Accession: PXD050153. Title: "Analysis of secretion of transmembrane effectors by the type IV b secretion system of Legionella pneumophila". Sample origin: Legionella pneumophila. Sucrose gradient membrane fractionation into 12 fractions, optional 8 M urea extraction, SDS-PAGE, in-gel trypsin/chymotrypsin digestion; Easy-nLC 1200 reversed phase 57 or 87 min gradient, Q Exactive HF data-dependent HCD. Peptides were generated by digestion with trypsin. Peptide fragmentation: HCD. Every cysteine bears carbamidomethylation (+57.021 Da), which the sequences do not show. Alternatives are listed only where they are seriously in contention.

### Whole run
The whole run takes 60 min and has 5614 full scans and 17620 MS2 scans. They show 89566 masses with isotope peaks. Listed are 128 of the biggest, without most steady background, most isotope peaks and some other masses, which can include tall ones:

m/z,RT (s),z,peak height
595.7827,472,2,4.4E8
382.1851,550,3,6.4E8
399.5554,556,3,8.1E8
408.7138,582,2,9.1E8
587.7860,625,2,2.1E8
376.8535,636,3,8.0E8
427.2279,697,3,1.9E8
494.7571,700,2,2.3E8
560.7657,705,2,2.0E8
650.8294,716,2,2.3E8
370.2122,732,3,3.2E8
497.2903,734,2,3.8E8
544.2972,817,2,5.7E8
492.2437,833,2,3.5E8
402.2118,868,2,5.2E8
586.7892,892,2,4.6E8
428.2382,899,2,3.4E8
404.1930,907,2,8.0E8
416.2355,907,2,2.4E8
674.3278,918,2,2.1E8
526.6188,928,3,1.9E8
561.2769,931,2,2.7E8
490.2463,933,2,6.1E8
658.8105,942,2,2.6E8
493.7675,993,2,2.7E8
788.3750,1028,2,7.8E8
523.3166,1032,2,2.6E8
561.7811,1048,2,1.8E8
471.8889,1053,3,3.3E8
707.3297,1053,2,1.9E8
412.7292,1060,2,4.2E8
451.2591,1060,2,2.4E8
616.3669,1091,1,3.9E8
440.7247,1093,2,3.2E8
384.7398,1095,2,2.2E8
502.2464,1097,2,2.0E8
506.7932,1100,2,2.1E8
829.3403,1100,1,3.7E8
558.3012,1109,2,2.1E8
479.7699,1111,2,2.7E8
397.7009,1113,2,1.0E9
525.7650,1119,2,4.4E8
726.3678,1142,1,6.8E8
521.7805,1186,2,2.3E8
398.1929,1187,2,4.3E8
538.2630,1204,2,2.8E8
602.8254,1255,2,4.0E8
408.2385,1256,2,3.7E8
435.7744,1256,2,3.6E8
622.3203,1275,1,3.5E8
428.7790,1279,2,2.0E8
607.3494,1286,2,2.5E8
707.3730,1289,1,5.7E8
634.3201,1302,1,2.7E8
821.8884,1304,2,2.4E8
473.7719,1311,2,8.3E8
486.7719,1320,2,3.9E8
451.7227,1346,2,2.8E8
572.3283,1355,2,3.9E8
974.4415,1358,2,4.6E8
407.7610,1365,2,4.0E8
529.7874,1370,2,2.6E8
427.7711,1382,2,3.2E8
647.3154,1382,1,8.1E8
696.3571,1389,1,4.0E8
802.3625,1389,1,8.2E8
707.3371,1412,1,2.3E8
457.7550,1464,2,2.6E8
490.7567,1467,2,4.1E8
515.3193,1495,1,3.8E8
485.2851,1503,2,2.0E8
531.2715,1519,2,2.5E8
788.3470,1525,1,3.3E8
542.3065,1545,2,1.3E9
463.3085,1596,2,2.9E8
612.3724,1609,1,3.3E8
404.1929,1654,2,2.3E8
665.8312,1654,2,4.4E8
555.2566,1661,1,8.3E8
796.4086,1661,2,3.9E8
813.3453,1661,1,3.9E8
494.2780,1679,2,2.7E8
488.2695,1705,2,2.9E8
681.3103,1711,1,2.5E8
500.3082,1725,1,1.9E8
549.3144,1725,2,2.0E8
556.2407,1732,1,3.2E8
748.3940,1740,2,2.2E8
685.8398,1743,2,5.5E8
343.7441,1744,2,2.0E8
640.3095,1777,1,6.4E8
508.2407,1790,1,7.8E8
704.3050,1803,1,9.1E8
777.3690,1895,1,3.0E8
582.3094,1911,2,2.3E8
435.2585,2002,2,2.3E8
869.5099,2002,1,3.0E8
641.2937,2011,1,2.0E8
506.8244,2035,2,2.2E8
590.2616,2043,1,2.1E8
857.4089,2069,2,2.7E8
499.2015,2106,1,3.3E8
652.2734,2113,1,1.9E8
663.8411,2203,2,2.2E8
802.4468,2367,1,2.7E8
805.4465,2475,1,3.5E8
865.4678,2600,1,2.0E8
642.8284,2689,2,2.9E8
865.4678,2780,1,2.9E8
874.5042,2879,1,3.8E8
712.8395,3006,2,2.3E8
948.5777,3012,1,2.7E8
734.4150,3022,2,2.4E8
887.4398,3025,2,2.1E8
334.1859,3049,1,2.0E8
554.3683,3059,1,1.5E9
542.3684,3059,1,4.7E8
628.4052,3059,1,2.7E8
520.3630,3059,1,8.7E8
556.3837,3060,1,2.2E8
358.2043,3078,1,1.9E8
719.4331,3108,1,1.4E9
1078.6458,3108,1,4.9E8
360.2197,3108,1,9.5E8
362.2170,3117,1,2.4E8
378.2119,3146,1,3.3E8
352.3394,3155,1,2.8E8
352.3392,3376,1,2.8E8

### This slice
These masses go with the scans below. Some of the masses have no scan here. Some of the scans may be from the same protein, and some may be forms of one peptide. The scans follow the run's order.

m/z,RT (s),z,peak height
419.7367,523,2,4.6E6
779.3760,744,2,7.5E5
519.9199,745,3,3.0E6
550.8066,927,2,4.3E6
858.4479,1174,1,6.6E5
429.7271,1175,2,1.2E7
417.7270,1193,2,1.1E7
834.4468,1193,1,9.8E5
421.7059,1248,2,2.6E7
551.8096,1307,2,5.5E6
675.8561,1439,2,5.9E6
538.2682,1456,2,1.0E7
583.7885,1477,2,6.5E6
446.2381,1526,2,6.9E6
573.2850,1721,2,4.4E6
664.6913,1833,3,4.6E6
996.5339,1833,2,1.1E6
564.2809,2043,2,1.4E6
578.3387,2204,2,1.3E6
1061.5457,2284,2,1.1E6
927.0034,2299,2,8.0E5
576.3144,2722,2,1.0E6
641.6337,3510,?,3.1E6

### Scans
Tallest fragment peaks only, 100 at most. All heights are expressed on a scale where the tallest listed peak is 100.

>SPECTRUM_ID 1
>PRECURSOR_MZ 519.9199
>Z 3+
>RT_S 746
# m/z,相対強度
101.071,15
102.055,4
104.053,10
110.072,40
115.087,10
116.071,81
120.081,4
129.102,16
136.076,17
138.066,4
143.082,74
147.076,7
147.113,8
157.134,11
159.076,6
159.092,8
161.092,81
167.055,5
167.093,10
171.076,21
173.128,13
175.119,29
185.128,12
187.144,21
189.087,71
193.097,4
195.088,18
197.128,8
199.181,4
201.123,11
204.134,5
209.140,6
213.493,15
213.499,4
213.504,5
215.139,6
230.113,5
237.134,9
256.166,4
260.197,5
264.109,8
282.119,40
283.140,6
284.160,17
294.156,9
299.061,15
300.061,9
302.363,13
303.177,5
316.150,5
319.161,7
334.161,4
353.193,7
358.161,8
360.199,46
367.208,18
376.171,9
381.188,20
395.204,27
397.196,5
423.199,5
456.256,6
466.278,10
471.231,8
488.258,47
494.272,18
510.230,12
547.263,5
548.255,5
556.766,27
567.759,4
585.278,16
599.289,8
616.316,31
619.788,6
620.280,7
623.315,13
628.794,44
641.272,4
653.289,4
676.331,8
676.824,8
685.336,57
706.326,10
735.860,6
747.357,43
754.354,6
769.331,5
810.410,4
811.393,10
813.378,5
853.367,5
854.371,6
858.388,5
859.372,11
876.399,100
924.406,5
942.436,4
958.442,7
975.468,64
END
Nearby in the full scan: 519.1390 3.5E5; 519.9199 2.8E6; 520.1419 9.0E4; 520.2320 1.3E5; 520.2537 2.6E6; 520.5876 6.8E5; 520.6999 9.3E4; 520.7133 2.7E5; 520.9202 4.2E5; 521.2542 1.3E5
Candidates, best first:
* STLSGHVEMQQGQR | 99%
Protein: LPS-assembly protein LptD (lptD, Q5ZYR4)
Assigned peaks: 175.119 -> y1; 303.177 -> y2; 360.199 -> y3; 488.258 -> y4; 616.316 -> y5; 747.357 -> y6; 876.399 -> y7; 975.468 -> y8; 556.766 -> y9^2; 585.278 -> y10^2; 628.794 -> y11^2; 685.336 -> y12^2; 735.860 -> y13^2; 189.087 -> b2; 811.393 -> b8; 942.436 -> b9; 471.231 -> y4-NH3; 599.289 -> y5-NH3; 858.388 -> y7-H2O; 859.372 -> y7-NH3; 958.442 -> y8-NH3; 548.255 -> y9-NH3^2; 620.280 -> y11-NH3^2; 676.331 -> y12-H2O^2; 676.824 -> y12-NH3^2; 171.076 -> b2-H2O; 284.160 -> b3-H2O; 283.140 -> b6-H2O^2; 397.196 -> b8-H2O^2; 161.092 -> a2; 167.093 -> internal GH-CO; 173.128 -> internal LS-CO; 187.144 -> internal TL-CO; 195.088 -> internal GH; 197.128 -> internal TL-H2O; 201.123 -> internal LS; 209.140 -> internal HV-CO; 215.139 -> internal TL; 237.134 -> internal HV; 264.109 -> internal SGH-H2O; 282.119 -> internal SGH; 294.156 -> internal GHV; 381.188 -> internal SGHV; 395.204 -> internal LSGH; 423.199 -> internal GHVE; 101.071 -> immonium Q; 102.055 -> immonium E; 104.053 -> immonium M; 110.072 -> immonium H

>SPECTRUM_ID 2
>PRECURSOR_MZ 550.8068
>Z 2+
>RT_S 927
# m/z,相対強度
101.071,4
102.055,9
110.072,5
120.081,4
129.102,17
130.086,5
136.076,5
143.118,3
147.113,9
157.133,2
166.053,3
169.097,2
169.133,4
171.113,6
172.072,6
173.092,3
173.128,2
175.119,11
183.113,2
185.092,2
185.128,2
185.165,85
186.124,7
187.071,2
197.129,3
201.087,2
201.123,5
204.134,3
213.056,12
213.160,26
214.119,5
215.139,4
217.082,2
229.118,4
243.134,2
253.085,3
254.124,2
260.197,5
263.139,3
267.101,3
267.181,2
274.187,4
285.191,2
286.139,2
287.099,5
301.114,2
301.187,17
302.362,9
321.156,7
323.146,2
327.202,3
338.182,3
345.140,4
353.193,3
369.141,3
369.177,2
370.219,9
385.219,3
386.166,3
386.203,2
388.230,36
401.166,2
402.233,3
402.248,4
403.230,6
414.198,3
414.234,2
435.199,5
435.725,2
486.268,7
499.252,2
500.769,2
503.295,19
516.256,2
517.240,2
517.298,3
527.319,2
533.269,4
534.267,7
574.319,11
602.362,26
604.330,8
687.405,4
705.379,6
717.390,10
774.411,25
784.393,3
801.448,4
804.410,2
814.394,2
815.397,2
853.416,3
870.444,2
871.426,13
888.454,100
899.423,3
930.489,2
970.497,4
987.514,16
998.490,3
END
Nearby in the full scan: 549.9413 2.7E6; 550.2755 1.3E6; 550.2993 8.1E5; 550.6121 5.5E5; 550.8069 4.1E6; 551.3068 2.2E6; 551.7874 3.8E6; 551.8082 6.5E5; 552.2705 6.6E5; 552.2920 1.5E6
Candidates, best first:
* LVNGDVTQVR | 99%
Protein: LPS-assembly protein LptD (lptD, Q5ZYR4)
Assigned peaks: 175.119 -> y1; 274.187 -> y2; 402.248 -> y3; 503.295 -> y4; 602.362 -> y5; 717.390 -> y6; 774.411 -> y7; 888.454 -> y8; 987.514 -> y9; 213.160 -> b2; 327.202 -> b3; 499.252 -> b5; 385.219 -> y3-NH3; 486.268 -> y4-NH3; 870.444 -> y8-H2O; 871.426 -> y8-NH3; 435.725 -> y8-H2O^2; 970.497 -> y9-NH3; 185.165 -> a2; 172.072 -> internal NG; 173.128 -> internal VT-CO; 183.113 -> internal VT-H2O; 186.124 -> internal VN-CO; 201.123 -> internal VT; 214.119 -> internal VN; 287.099 -> internal NGD; 386.166 -> internal VNGD; 101.071 -> immonium Q

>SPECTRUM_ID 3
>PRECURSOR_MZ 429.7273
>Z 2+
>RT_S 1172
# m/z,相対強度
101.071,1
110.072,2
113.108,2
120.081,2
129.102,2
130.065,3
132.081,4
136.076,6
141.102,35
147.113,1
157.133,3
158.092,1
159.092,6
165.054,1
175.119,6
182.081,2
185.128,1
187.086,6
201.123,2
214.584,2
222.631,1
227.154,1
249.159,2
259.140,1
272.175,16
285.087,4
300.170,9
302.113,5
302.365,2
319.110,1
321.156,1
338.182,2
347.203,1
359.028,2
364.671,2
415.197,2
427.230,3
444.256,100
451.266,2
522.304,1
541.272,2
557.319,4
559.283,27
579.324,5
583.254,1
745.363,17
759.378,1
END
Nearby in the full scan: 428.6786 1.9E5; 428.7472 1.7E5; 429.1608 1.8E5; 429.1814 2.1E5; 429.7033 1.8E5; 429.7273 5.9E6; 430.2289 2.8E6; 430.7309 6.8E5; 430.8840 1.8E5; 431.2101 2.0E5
Candidates, best first:
* IWDPATR | 99%
Protein: LPS-assembly protein LptD (lptD, Q5ZYR4)
Assigned peaks: 175.119 -> y1; 347.203 -> y3; 444.256 -> y4; 222.631 -> y4^2; 559.283 -> y5; 745.363 -> y6; 300.170 -> b2; 415.197 -> b3; 158.092 -> y1-NH3; 259.140 -> y2-NH3; 427.230 -> y4-NH3; 541.272 -> y5-H2O; 364.671 -> y6-NH3^2; 272.175 -> a2; 302.113 -> internal WD; 159.092 -> immonium W

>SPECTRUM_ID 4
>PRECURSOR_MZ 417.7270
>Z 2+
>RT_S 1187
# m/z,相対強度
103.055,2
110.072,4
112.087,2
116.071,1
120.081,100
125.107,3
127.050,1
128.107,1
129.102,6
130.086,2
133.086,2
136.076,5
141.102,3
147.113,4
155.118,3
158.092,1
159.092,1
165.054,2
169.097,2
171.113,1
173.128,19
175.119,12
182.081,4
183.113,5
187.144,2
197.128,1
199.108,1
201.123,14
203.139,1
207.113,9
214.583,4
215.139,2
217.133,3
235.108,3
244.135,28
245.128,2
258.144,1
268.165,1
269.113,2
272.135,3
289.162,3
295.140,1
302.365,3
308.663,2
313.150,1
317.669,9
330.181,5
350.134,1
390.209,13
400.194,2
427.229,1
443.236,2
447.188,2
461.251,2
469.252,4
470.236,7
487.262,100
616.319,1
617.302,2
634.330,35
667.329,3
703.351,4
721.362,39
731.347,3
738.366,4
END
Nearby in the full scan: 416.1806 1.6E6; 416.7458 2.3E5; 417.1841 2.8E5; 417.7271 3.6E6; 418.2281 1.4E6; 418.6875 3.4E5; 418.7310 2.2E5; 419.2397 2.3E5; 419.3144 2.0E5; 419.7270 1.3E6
Candidates, best first:
* LSFPTNR | 99%
Protein: LPS-assembly protein LptD (lptD, Q5ZYR4)
Assigned peaks: 175.119 -> y1; 289.162 -> y2; 390.209 -> y3; 487.262 -> y4; 244.135 -> y4^2; 634.330 -> y5; 317.669 -> y5^2; 721.362 -> y6; 201.123 -> b2; 158.092 -> y1-NH3; 272.135 -> y2-NH3; 469.252 -> y4-H2O; 470.236 -> y4-NH3; 616.319 -> y5-H2O; 617.302 -> y5-NH3; 308.663 -> y5-H2O^2; 703.351 -> y6-H2O; 183.113 -> b2-H2O; 330.181 -> b3-H2O; 427.229 -> b4-H2O; 173.128 -> a2; 171.113 -> internal PT-CO; 199.108 -> internal PT; 207.113 -> internal SF-CO; 217.133 -> internal FP-CO; 235.108 -> internal SF; 245.128 -> internal FP; 295.140 -> internal PTN-H2O; 313.150 -> internal PTN; 112.087 -> immonium R-NH3; 120.081 -> immonium F

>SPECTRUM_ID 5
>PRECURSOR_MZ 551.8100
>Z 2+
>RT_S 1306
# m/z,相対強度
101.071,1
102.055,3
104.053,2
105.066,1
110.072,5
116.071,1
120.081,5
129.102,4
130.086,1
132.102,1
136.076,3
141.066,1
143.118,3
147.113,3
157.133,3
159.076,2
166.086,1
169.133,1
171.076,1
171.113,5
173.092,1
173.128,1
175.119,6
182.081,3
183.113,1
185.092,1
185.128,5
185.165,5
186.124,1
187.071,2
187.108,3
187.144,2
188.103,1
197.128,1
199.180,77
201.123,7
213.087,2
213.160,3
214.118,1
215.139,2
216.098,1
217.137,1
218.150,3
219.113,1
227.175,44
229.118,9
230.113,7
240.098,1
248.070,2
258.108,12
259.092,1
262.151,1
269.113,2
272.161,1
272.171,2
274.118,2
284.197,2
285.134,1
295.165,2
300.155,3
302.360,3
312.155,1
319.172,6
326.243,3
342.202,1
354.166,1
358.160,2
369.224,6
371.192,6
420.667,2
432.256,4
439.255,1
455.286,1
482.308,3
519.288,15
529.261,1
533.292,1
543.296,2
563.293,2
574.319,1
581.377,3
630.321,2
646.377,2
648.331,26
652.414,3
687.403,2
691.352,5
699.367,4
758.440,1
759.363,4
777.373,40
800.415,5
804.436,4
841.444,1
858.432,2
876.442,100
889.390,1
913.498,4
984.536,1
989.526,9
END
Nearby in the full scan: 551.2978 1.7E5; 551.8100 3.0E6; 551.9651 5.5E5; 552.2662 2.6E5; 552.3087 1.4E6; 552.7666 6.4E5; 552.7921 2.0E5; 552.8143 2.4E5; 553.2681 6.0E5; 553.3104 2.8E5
Candidates, best first:
* IIVEESLGSR | 50%
* IIVEESIGSR | 50%
Leucine and isoleucine cannot be told apart here.
Protein: Uncharacterized protein (JBJ86_13495, A0AAN5PLF9)
Assigned peaks (best match): 175.119 -> y1; 262.151 -> y2; 319.172 -> y3; 432.256 -> y4; 519.288 -> y5; 648.331 -> y6; 777.373 -> y7; 876.442 -> y8; 989.526 -> y9; 227.175 -> b2; 326.243 -> b3; 455.286 -> b4; 630.321 -> y6-H2O; 759.363 -> y7-H2O; 858.432 -> y8-H2O; 199.180 -> a2; 543.296 -> parent-NH3^2; 143.118 -> internal LG-CO; 171.113 -> internal LG; 173.128 -> internal SL-CO; 183.113 -> internal SL-H2O; 185.165 -> internal IV-CO; 201.123 -> internal SL; 213.160 -> internal IV; 229.118 -> internal VE; 259.092 -> internal EE; 342.202 -> internal IVE; 358.160 -> internal VEE; 102.055 -> immonium E

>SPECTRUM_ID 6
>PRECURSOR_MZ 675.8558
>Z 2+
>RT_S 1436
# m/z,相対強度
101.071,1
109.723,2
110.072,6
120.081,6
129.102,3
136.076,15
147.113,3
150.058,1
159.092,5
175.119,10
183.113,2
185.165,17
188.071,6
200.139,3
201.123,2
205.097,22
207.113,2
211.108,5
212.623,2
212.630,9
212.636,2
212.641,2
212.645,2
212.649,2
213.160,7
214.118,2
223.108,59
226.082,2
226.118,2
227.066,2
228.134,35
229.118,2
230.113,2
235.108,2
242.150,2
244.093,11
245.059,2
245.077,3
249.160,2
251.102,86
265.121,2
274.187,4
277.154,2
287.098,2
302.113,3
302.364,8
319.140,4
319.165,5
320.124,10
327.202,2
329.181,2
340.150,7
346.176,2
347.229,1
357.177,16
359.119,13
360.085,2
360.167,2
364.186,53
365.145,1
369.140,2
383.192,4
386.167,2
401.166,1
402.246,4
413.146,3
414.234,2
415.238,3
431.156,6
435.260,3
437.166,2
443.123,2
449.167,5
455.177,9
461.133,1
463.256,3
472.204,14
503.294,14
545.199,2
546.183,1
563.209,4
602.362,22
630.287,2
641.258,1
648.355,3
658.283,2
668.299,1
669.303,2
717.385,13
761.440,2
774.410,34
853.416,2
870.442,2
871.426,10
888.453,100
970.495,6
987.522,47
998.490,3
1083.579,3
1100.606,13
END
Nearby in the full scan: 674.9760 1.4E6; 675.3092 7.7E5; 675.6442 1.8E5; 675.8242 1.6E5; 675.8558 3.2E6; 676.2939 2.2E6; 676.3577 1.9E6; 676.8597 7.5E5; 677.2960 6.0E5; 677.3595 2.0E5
Relative to scan 2, this peptide measures about 250.10 Da heavier. Recurring here: scan 2's y2, y3, y4, y5, y6, y7, y8 and y9. Shifted by that mass: that scan's b2 to 463.256 (b4 here).
Candidates, best first:
* SYLVNGDVTQVR | 99%
Protein: LPS-assembly protein LptD (lptD, Q5ZYR4)
Assigned peaks: 175.119 -> y1; 274.187 -> y2; 402.246 -> y3; 503.294 -> y4; 602.362 -> y5; 717.385 -> y6; 774.410 -> y7; 888.453 -> y8; 987.522 -> y9; 1100.606 -> y10; 251.102 -> b2; 364.186 -> b3; 463.256 -> b4; 870.442 -> y8-H2O; 871.426 -> y8-NH3; 970.495 -> y9-NH3; 1083.579 -> y10-NH3; 346.176 -> b3-H2O; 223.108 -> a2; 435.260 -> a4; 183.113 -> internal VT-H2O; 185.165 -> internal LV-CO; 200.139 -> internal QV-CO; 201.123 -> internal VT; 213.160 -> internal LV; 214.118 -> internal VN; 228.134 -> internal QV; 230.113 -> internal TQ; 249.160 -> internal YL-CO; 277.154 -> internal YL; 287.098 -> internal NGD; 327.202 -> internal LVN; 329.181 -> internal VTQ; 386.167 -> internal VNGD; 101.071 -> immonium Q; 136.076 -> immonium Y

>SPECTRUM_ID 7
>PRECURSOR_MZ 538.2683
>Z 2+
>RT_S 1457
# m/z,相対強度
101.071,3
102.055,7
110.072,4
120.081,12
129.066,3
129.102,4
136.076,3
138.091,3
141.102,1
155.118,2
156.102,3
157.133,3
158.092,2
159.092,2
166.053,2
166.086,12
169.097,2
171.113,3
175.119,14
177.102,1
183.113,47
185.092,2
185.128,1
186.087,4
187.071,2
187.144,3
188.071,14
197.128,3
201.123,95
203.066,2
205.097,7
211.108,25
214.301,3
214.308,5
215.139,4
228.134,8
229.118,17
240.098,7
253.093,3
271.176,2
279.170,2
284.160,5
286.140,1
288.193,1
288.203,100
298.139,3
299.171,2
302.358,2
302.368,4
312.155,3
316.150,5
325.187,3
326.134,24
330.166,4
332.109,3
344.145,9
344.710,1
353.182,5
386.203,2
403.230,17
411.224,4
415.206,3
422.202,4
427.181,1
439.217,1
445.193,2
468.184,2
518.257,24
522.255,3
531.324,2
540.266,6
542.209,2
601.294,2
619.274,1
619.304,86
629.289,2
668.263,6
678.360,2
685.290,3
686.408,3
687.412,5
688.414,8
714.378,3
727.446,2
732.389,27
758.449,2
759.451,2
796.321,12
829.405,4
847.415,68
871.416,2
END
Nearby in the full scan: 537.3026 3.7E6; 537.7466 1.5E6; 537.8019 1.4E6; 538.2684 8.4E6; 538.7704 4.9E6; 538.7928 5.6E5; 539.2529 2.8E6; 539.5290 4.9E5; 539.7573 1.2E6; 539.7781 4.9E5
Candidates, best first:
* EVDLTDDIR | 99%
Protein: LPS-assembly protein LptD (lptD, Q5ZYR4)
Assigned peaks: 175.119 -> y1; 288.203 -> y2; 403.230 -> y3; 518.257 -> y4; 619.304 -> y5; 732.389 -> y6; 847.415 -> y7; 229.118 -> b2; 344.145 -> b3; 158.092 -> y1-NH3; 271.176 -> y2-NH3; 386.203 -> y3-NH3; 601.294 -> y5-H2O; 714.378 -> y6-H2O; 829.405 -> y7-H2O; 415.206 -> y7-H2O^2; 211.108 -> b2-H2O; 326.134 -> b3-H2O; 439.217 -> b4-H2O; 540.266 -> b5-H2O; 102.055 -> a1; 201.123 -> a2; 316.150 -> a3; 187.144 -> internal LT-CO; 197.128 -> internal LT-H2O; 215.139 -> internal LT; 312.155 -> internal DLT-H2O; 330.166 -> internal DLT; 332.109 -> internal TDD; 445.193 -> internal DLTD

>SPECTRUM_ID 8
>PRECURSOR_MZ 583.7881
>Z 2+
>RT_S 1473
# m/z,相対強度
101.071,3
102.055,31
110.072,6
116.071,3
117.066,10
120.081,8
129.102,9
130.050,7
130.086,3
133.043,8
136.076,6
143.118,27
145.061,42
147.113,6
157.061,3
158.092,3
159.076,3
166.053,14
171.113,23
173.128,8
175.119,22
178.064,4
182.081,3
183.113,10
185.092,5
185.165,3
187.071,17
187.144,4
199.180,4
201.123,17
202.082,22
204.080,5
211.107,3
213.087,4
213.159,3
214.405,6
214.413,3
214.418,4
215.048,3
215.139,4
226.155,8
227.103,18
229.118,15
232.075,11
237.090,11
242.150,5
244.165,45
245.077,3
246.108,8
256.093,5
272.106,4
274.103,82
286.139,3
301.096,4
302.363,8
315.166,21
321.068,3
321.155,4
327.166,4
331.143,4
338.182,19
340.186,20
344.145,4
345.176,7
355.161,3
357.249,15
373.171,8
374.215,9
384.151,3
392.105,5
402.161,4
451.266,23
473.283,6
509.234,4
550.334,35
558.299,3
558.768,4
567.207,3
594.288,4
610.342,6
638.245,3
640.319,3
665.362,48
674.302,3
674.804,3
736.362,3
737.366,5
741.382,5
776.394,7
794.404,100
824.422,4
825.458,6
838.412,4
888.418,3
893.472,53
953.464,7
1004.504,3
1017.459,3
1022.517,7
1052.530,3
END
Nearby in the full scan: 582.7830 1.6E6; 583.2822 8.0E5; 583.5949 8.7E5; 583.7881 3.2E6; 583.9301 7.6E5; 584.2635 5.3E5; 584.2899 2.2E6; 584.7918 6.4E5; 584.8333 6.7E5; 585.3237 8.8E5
Candidates, best first:
* SGEVEDVLYR | 99%
Protein: LPS-assembly protein LptD (lptD, Q5ZYR4)
Assigned peaks: 175.119 -> y1; 338.182 -> y2; 451.266 -> y3; 550.334 -> y4; 665.362 -> y5; 794.404 -> y6; 893.472 -> y7; 1022.517 -> y8; 145.061 -> b2; 274.103 -> b3; 373.171 -> b4; 158.092 -> y1-NH3; 321.155 -> y2-NH3; 776.394 -> y6-H2O; 1004.504 -> y8-H2O; 256.093 -> b3-H2O; 355.161 -> b4-H2O; 117.066 -> a2; 246.108 -> a3; 345.176 -> a4; 159.076 -> internal GE-CO; 185.165 -> internal VL-CO; 187.071 -> internal GE; 201.123 -> internal EV-CO; 211.107 -> internal EV-H2O; 213.159 -> internal VL; 229.118 -> internal EV; 245.077 -> internal ED; 286.139 -> internal GEV; 344.145 -> internal VED; 102.055 -> immonium E; 136.076 -> immonium Y

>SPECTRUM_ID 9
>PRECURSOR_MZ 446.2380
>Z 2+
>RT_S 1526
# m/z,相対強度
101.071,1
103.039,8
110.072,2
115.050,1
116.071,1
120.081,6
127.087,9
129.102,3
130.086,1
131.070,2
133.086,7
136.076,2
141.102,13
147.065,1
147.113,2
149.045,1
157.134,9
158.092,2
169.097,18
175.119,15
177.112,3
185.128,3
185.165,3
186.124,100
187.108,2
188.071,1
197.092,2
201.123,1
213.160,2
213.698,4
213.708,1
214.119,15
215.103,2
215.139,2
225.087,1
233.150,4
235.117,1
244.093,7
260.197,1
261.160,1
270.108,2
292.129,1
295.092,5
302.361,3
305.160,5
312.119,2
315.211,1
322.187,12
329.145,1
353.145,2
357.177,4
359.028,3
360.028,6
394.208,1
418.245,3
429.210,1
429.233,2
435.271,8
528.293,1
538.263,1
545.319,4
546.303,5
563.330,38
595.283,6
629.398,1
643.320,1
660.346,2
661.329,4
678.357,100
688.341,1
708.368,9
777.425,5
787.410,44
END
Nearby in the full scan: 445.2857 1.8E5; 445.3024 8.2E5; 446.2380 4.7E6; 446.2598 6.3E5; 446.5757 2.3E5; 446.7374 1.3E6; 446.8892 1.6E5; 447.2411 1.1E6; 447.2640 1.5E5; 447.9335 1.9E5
Candidates, best first:
* NVDQLFR | 99%
Protein: LPS-assembly protein LptD (lptD, Q5ZYR4)
Assigned peaks: 175.119 -> y1; 322.187 -> y2; 435.271 -> y3; 563.330 -> y4; 678.357 -> y5; 777.425 -> y6; 214.119 -> b2; 329.145 -> b3; 158.092 -> y1-NH3; 305.160 -> y2-NH3; 418.245 -> y3-NH3; 545.319 -> y4-H2O; 546.303 -> y4-NH3; 660.346 -> y5-H2O; 661.329 -> y5-NH3; 197.092 -> b2-NH3; 312.119 -> b3-NH3; 186.124 -> a2; 187.108 -> internal VD-CO; 215.103 -> internal VD; 244.093 -> internal DQ; 261.160 -> internal LF; 357.177 -> internal DQL; 101.071 -> immonium Q; 120.081 -> immonium F

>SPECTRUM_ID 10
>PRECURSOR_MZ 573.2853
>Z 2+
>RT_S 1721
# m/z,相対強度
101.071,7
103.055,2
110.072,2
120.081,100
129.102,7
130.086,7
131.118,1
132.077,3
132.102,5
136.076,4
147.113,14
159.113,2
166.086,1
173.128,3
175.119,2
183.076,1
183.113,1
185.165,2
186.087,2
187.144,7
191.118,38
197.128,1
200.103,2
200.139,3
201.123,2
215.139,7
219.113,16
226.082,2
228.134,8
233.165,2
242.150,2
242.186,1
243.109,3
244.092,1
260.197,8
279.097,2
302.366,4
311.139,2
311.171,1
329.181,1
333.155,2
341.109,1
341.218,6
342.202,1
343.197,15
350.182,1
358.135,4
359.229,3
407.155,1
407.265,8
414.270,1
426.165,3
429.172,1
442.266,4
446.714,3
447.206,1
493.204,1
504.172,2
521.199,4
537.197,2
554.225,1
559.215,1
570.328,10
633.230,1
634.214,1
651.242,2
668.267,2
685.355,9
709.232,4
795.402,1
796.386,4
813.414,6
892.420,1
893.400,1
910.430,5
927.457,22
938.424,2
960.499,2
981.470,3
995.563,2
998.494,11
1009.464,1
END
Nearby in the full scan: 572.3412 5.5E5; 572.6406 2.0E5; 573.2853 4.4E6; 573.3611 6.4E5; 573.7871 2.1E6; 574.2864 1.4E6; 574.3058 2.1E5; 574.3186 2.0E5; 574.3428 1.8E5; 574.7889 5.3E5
Candidates, best first:
* FANQDYFLK | 99%
Protein: LPS-assembly protein LptD (lptD, Q5ZYR4)
Assigned peaks: 147.113 -> y1; 260.197 -> y2; 407.265 -> y3; 570.328 -> y4; 685.355 -> y5; 813.414 -> y6; 927.457 -> y7; 998.494 -> y8; 219.113 -> b2; 333.155 -> b3; 129.102 -> y1-H2O; 130.086 -> y1-NH3; 242.186 -> y2-H2O; 795.402 -> y6-H2O; 796.386 -> y6-NH3; 910.430 -> y7-NH3; 981.470 -> y8-NH3; 559.215 -> b5-NH3; 191.118 -> a2; 186.087 -> internal AN; 243.109 -> internal NQ; 244.092 -> internal QD; 279.097 -> internal DY; 311.139 -> internal YF; 358.135 -> internal NQD; 407.155 -> internal QDY; 426.165 -> internal DYF; 429.172 -> internal ANQD; 521.199 -> internal NQDY; 554.225 -> internal QDYF; 101.071 -> immonium Q; 120.081 -> immonium F; 136.076 -> immonium Y

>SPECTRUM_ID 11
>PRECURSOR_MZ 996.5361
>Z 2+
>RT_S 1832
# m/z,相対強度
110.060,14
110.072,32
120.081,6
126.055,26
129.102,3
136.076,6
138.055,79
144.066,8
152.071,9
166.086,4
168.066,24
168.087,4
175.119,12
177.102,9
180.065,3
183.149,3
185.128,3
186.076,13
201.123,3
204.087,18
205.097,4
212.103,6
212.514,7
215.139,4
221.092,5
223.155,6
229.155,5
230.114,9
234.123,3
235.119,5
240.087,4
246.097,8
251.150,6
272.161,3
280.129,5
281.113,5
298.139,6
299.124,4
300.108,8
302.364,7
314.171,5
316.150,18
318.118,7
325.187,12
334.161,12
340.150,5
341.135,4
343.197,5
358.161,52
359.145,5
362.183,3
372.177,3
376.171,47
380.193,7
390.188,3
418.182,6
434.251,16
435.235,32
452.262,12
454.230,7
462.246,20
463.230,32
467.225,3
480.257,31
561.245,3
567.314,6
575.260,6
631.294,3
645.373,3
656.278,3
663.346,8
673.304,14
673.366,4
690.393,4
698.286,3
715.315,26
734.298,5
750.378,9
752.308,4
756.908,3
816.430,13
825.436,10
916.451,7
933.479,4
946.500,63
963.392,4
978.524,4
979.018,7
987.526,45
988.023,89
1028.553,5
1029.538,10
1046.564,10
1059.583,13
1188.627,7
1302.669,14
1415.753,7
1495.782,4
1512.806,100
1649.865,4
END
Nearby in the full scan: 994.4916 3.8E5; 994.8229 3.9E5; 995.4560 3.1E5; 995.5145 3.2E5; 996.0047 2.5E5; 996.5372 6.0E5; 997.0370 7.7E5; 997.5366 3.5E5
Candidates, best first:
* QTLHPINEIPVSPVYER | 99%
Protein: LPS-assembly protein LptD (lptD, Q5ZYR4)
Assigned peaks: 175.119 -> y1; 467.225 -> y3; 663.346 -> y5; 750.378 -> y6; 946.500 -> y8; 1059.583 -> y9; 1188.627 -> y10; 1302.669 -> y11; 1415.753 -> y12; 1512.806 -> y13; 756.908 -> y13^2; 1649.865 -> y14; 825.436 -> y14^2; 230.114 -> b2; 343.197 -> b3; 480.257 -> b4; 690.393 -> b6; 933.479 -> b8; 1046.564 -> b9; 1495.782 -> y13-NH3; 816.430 -> y14-H2O^2; 212.103 -> b2-H2O; 325.187 -> b3-H2O; 462.246 -> b4-H2O; 463.230 -> b4-NH3; 673.366 -> b6-NH3; 916.451 -> b8-NH3; 1028.553 -> b9-H2O; 1029.538 -> b9-NH3; 452.262 -> a4; 987.526 -> parent-H2O^2; 988.023 -> parent-NH3^2; 215.139 -> internal TL; 223.155 -> internal LH-CO; 235.119 -> internal HP; 251.150 -> internal LH; 454.230 -> internal PINE; 567.314 -> internal PINEI; 110.072 -> immonium H; 136.076 -> immonium Y

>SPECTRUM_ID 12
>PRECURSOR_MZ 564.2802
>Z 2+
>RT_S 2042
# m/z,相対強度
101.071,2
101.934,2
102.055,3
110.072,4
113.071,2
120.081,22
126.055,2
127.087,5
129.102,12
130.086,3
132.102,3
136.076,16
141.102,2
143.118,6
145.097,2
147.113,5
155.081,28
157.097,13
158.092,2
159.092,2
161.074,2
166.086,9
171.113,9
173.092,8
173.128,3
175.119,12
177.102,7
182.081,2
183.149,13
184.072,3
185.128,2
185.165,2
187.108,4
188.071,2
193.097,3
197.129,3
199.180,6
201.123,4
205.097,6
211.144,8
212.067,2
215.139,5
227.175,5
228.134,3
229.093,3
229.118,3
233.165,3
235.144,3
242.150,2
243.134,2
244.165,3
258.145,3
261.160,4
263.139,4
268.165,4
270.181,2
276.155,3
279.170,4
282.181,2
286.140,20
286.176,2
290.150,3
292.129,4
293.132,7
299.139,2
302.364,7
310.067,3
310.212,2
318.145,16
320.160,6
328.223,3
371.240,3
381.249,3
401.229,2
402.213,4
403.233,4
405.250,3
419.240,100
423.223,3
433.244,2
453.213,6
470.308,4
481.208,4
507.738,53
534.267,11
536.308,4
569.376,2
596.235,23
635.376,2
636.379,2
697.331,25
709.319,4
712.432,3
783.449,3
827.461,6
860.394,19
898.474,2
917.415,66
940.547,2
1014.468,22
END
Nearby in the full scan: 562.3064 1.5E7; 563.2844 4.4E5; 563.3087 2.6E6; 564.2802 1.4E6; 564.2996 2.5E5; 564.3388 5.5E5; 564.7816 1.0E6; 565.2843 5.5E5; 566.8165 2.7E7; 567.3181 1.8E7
Candidates, best first:
* IPGYYDPFR | 99%
Protein: LPS-assembly protein LptD (lptD, Q5ZYR4)
Assigned peaks: 175.119 -> y1; 419.240 -> y3; 534.267 -> y4; 697.331 -> y5; 860.394 -> y6; 917.415 -> y7; 1014.468 -> y8; 507.738 -> y8^2; 211.144 -> b2; 268.165 -> b3; 709.319 -> b6; 158.092 -> y1-NH3; 401.229 -> y3-H2O; 402.213 -> y3-NH3; 183.149 -> a2; 127.087 -> internal PG-CO; 155.081 -> internal PG; 318.145 -> internal PGY; 481.208 -> internal PGYY; 596.235 -> internal PGYYD; 120.081 -> immonium F; 136.076 -> immonium Y

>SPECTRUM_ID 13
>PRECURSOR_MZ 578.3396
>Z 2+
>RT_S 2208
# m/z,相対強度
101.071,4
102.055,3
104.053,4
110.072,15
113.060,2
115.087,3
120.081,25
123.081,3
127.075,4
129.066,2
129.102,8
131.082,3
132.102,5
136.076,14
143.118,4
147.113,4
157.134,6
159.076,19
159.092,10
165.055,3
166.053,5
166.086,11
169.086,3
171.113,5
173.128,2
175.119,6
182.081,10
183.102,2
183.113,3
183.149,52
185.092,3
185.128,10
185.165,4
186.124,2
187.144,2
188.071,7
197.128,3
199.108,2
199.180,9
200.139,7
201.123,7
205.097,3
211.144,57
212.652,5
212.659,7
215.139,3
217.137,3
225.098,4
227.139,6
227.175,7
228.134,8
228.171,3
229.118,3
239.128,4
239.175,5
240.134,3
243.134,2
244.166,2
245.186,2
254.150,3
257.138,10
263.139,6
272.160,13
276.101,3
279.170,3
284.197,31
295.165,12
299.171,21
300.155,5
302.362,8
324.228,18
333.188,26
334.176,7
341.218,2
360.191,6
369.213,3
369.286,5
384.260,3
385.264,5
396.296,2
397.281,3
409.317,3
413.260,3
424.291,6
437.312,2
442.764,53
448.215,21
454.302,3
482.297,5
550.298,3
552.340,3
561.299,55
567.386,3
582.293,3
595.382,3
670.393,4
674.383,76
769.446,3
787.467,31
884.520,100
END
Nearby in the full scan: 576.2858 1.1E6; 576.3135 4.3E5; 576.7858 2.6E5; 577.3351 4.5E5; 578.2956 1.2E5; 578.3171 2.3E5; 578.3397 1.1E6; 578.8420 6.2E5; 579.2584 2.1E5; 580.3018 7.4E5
Candidates, best first:
* TGLPLIIDTGR | 99%
Protein: Spore coat protein (JBK99_12540, A0AAN2RUH3)
Assigned peaks: 175.119 -> y1; 333.188 -> y3; 448.215 -> y4; 561.299 -> y5; 674.383 -> y6; 787.467 -> y7; 884.520 -> y8; 442.764 -> y8^2; 159.076 -> b2; 272.160 -> b3; 369.213 -> b4; 482.297 -> b5; 595.382 -> b6; 254.150 -> b3-H2O; 131.082 -> a2; 244.166 -> a3; 341.218 -> a4; 454.302 -> a5; 567.386 -> a6; 143.118 -> internal GL-CO; 171.113 -> internal GL; 183.149 -> internal LP-CO; 199.180 -> internal LI-CO; 201.123 -> internal ID-CO; 211.144 -> internal LP; 227.175 -> internal LI; 229.118 -> internal ID; 324.228 -> internal LPL; 437.312 -> internal LPLI; 552.340 -> internal PLIID

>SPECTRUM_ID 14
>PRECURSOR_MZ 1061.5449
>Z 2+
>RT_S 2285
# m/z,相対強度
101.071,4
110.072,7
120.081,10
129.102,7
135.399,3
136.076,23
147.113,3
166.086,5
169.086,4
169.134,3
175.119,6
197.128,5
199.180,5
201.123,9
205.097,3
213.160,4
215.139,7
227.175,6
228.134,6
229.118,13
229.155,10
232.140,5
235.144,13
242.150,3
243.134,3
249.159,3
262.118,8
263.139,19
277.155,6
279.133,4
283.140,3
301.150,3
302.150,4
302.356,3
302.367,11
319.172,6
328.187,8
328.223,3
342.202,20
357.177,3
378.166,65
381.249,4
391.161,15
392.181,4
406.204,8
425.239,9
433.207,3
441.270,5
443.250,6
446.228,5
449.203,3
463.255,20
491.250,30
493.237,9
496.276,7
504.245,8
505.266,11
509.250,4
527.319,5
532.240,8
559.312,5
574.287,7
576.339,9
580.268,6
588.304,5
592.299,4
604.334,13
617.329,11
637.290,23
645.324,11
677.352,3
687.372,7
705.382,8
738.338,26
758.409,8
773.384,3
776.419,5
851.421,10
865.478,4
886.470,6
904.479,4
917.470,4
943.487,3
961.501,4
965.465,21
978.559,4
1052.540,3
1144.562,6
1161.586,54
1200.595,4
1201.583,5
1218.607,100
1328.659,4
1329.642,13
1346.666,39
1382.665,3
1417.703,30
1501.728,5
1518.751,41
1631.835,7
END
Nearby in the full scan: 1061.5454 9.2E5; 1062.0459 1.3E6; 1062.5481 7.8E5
Candidates, best first:
* YVDLLTAQGPVNLTGSSSSGR | 99%
Protein: Uncharacterized protein (JBJ86_13495, A0AAN5PLF9)
Assigned peaks: 175.119 -> y1; 232.140 -> y2; 319.172 -> y3; 406.204 -> y4; 493.237 -> y5; 580.268 -> y6; 637.290 -> y7; 738.338 -> y8; 851.421 -> y9; 965.465 -> y10; 1161.586 -> y12; 1218.607 -> y13; 1346.666 -> y14; 1417.703 -> y15; 1518.751 -> y16; 1631.835 -> y17; 263.139 -> b2; 378.166 -> b3; 491.250 -> b4; 604.334 -> b5; 705.382 -> b6; 776.419 -> b7; 904.479 -> b8; 961.501 -> b9; 302.150 -> y3-NH3; 1144.562 -> y12-NH3; 1200.595 -> y13-H2O; 1201.583 -> y13-NH3; 1328.659 -> y14-H2O; 1329.642 -> y14-NH3; 1501.728 -> y16-NH3; 687.372 -> b6-H2O; 758.409 -> b7-H2O; 886.470 -> b8-H2O; 943.487 -> b9-H2O; 235.144 -> a2; 463.255 -> a4; 576.339 -> a5; 1052.540 -> parent-H2O^2; 169.134 -> internal PV-CO; 197.128 -> internal PV; 199.180 -> internal LL-CO; 201.123 -> internal DL-CO; 215.139 -> internal LT; 227.175 -> internal LL; 228.134 -> internal NL; 229.118 -> internal DL; 283.140 -> internal QGP; 301.150 -> internal TAQ; 328.187 -> internal VDL; 328.223 -> internal LLT; 342.202 -> internal DLL; 441.270 -> internal VDLL; 443.250 -> internal DLLT; 101.071 -> immonium Q; 136.076 -> immonium Y

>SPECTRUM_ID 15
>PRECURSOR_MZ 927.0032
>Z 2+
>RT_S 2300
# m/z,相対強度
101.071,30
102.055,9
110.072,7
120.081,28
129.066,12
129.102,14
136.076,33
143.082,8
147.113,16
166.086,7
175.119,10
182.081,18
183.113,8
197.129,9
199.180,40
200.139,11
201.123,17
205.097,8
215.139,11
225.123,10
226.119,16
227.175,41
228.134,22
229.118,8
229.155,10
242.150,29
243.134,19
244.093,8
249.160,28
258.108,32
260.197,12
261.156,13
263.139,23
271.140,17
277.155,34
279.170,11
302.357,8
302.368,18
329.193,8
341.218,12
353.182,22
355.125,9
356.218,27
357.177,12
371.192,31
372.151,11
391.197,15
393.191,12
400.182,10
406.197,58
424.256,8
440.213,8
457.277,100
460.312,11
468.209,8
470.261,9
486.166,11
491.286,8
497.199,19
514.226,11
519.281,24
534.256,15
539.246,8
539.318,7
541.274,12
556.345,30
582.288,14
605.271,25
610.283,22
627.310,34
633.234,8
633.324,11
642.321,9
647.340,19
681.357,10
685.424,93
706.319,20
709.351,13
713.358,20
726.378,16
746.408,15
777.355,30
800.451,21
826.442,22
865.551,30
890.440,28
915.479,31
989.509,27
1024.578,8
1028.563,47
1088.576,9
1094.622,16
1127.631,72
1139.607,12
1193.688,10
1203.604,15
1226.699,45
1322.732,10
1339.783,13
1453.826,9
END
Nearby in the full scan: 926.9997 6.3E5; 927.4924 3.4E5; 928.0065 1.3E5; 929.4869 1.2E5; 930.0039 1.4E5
Candidates, best first:
* AAQENLVVIDDPQSIIK | 99%
Protein: Glutathione synthase/Ribosomal protein S6 modification enzyme (Glutaminyl transferase) (rimK_1, A0A378K1H3)
Assigned peaks: 147.113 -> y1; 260.197 -> y2; 460.312 -> y4; 685.424 -> y6; 800.451 -> y7; 915.479 -> y8; 1028.563 -> y9; 1127.631 -> y10; 1226.699 -> y11; 1339.783 -> y12; 1453.826 -> y13; 143.082 -> b2; 271.140 -> b3; 400.182 -> b4; 514.226 -> b5; 627.310 -> b6; 726.378 -> b7; 129.102 -> y1-H2O; 497.199 -> b5-NH3; 610.283 -> b6-NH3; 709.351 -> b7-NH3; 357.177 -> internal ENL; 372.151 -> internal QEN; 539.318 -> internal PQSII; 101.071 -> immonium Q; 102.055 -> immonium E
Likely also present: AGEMNFDVVIATPDAM(+15.99)R/2 at m/z 926.93, with 129.066 -> b2; 175.119 -> y1; 258.108 -> b3; 393.191 -> y3; 605.271 -> y5; 706.319 -> y6; 777.355 -> y7; 890.440 -> y8; 989.509 -> y9; 1088.576 -> y10; 1203.604 -> y11

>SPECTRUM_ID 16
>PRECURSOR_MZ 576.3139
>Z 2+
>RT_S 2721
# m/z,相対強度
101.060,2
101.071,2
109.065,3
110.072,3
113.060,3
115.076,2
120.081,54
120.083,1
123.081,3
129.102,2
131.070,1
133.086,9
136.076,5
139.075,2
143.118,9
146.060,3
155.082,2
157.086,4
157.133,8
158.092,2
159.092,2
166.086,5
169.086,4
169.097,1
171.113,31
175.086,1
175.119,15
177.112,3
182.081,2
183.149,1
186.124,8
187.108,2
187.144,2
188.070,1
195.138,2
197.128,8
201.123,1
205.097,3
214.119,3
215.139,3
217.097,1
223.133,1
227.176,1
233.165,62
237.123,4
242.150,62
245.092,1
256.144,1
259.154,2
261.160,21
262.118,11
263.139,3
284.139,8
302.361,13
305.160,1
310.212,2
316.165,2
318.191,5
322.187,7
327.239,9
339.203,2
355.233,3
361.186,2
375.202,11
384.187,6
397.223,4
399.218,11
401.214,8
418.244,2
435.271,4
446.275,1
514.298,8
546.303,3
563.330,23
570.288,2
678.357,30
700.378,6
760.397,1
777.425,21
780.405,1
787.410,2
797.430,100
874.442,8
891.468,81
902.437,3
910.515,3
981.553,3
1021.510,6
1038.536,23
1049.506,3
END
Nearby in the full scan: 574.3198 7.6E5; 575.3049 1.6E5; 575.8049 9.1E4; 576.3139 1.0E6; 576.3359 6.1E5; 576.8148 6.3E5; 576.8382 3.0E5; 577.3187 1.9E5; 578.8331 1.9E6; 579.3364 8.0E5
Relative to scan 9, this peptide measures about 260.15 Da heavier. Recurring here: scan 9's y1, y2, y3, y4, y5 and y6.
Candidates, best first:
* IFNVDQLFR | 99%
Protein: LPS-assembly protein LptD (lptD, Q5ZYR4)
Assigned peaks: 175.119 -> y1; 322.187 -> y2; 435.271 -> y3; 563.330 -> y4; 678.357 -> y5; 777.425 -> y6; 891.468 -> y7; 1038.536 -> y8; 261.160 -> b2; 375.202 -> b3; 158.092 -> y1-NH3; 305.160 -> y2-NH3; 418.244 -> y3-NH3; 546.303 -> y4-NH3; 760.397 -> y6-NH3; 874.442 -> y7-NH3; 1021.510 -> y8-NH3; 233.165 -> a2; 186.124 -> internal NV-CO; 214.119 -> internal NV; 242.150 -> internal QL; 262.118 -> internal FN; 361.186 -> internal FNV; 101.071 -> immonium Q; 120.081 -> immonium F

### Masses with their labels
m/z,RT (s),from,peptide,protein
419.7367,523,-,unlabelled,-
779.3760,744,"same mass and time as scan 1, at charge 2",STLSGHVEMQQGQR,lptD
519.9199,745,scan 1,STLSGHVEMQQGQR,lptD
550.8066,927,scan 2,LVNGDVTQVR,lptD
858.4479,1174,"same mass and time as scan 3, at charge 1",IWDPATR,lptD
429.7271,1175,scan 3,IWDPATR,lptD
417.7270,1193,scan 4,LSFPTNR,lptD
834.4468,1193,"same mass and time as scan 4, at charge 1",LSFPTNR,lptD
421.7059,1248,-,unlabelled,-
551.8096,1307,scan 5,IIVEESLGSR (I or L uncertain),Uncharacterized protein (A0AAN5PLF9)
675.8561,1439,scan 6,SYLVNGDVTQVR,lptD
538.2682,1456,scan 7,EVDLTDDIR,lptD
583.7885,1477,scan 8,SGEVEDVLYR,lptD
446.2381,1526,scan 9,NVDQLFR,lptD
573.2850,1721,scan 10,FANQDYFLK,lptD
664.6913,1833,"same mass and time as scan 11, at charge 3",QTLHPINEIPVSPVYER,lptD
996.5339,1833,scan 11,QTLHPINEIPVSPVYER,lptD
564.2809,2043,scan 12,IPGYYDPFR,lptD
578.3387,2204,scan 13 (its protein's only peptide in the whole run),TGLPLIIDTGR,Spore coat protein (A0AAN2RUH3) (rests on one peptide)
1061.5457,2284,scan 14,YVDLLTAQGPVNLTGSSSSGR,Uncharacterized protein (A0AAN5PLF9)
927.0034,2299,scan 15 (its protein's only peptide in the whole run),AAQENLVVIDDPQSIIK,Glutathione synthase/Ribosomal protein S6 modification enzyme (Glutaminyl transferase) (A0A378K1H3) (rests on one peptide)
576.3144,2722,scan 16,IFNVDQLFR,lptD
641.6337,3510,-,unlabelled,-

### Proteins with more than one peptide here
- Scans 1, 2, 3, 4, 6, 7, 8, 9, 10, 11, 12 and 16: 12 peptides of LPS-assembly protein LptD (lptD, Q5ZYR4). These scans cover residues 37-45, 96-109, 158-167, 189-197, 247-253, 417-433, 580-588, 685-691, 715-726 and 829-837 of its 839 residues.
- Scans 5 and 14: 2 peptides of Uncharacterized protein (JBJ86_13495, A0AAN5PLF9). These scans cover residues 94-114 and 200-209 of its 253 residues.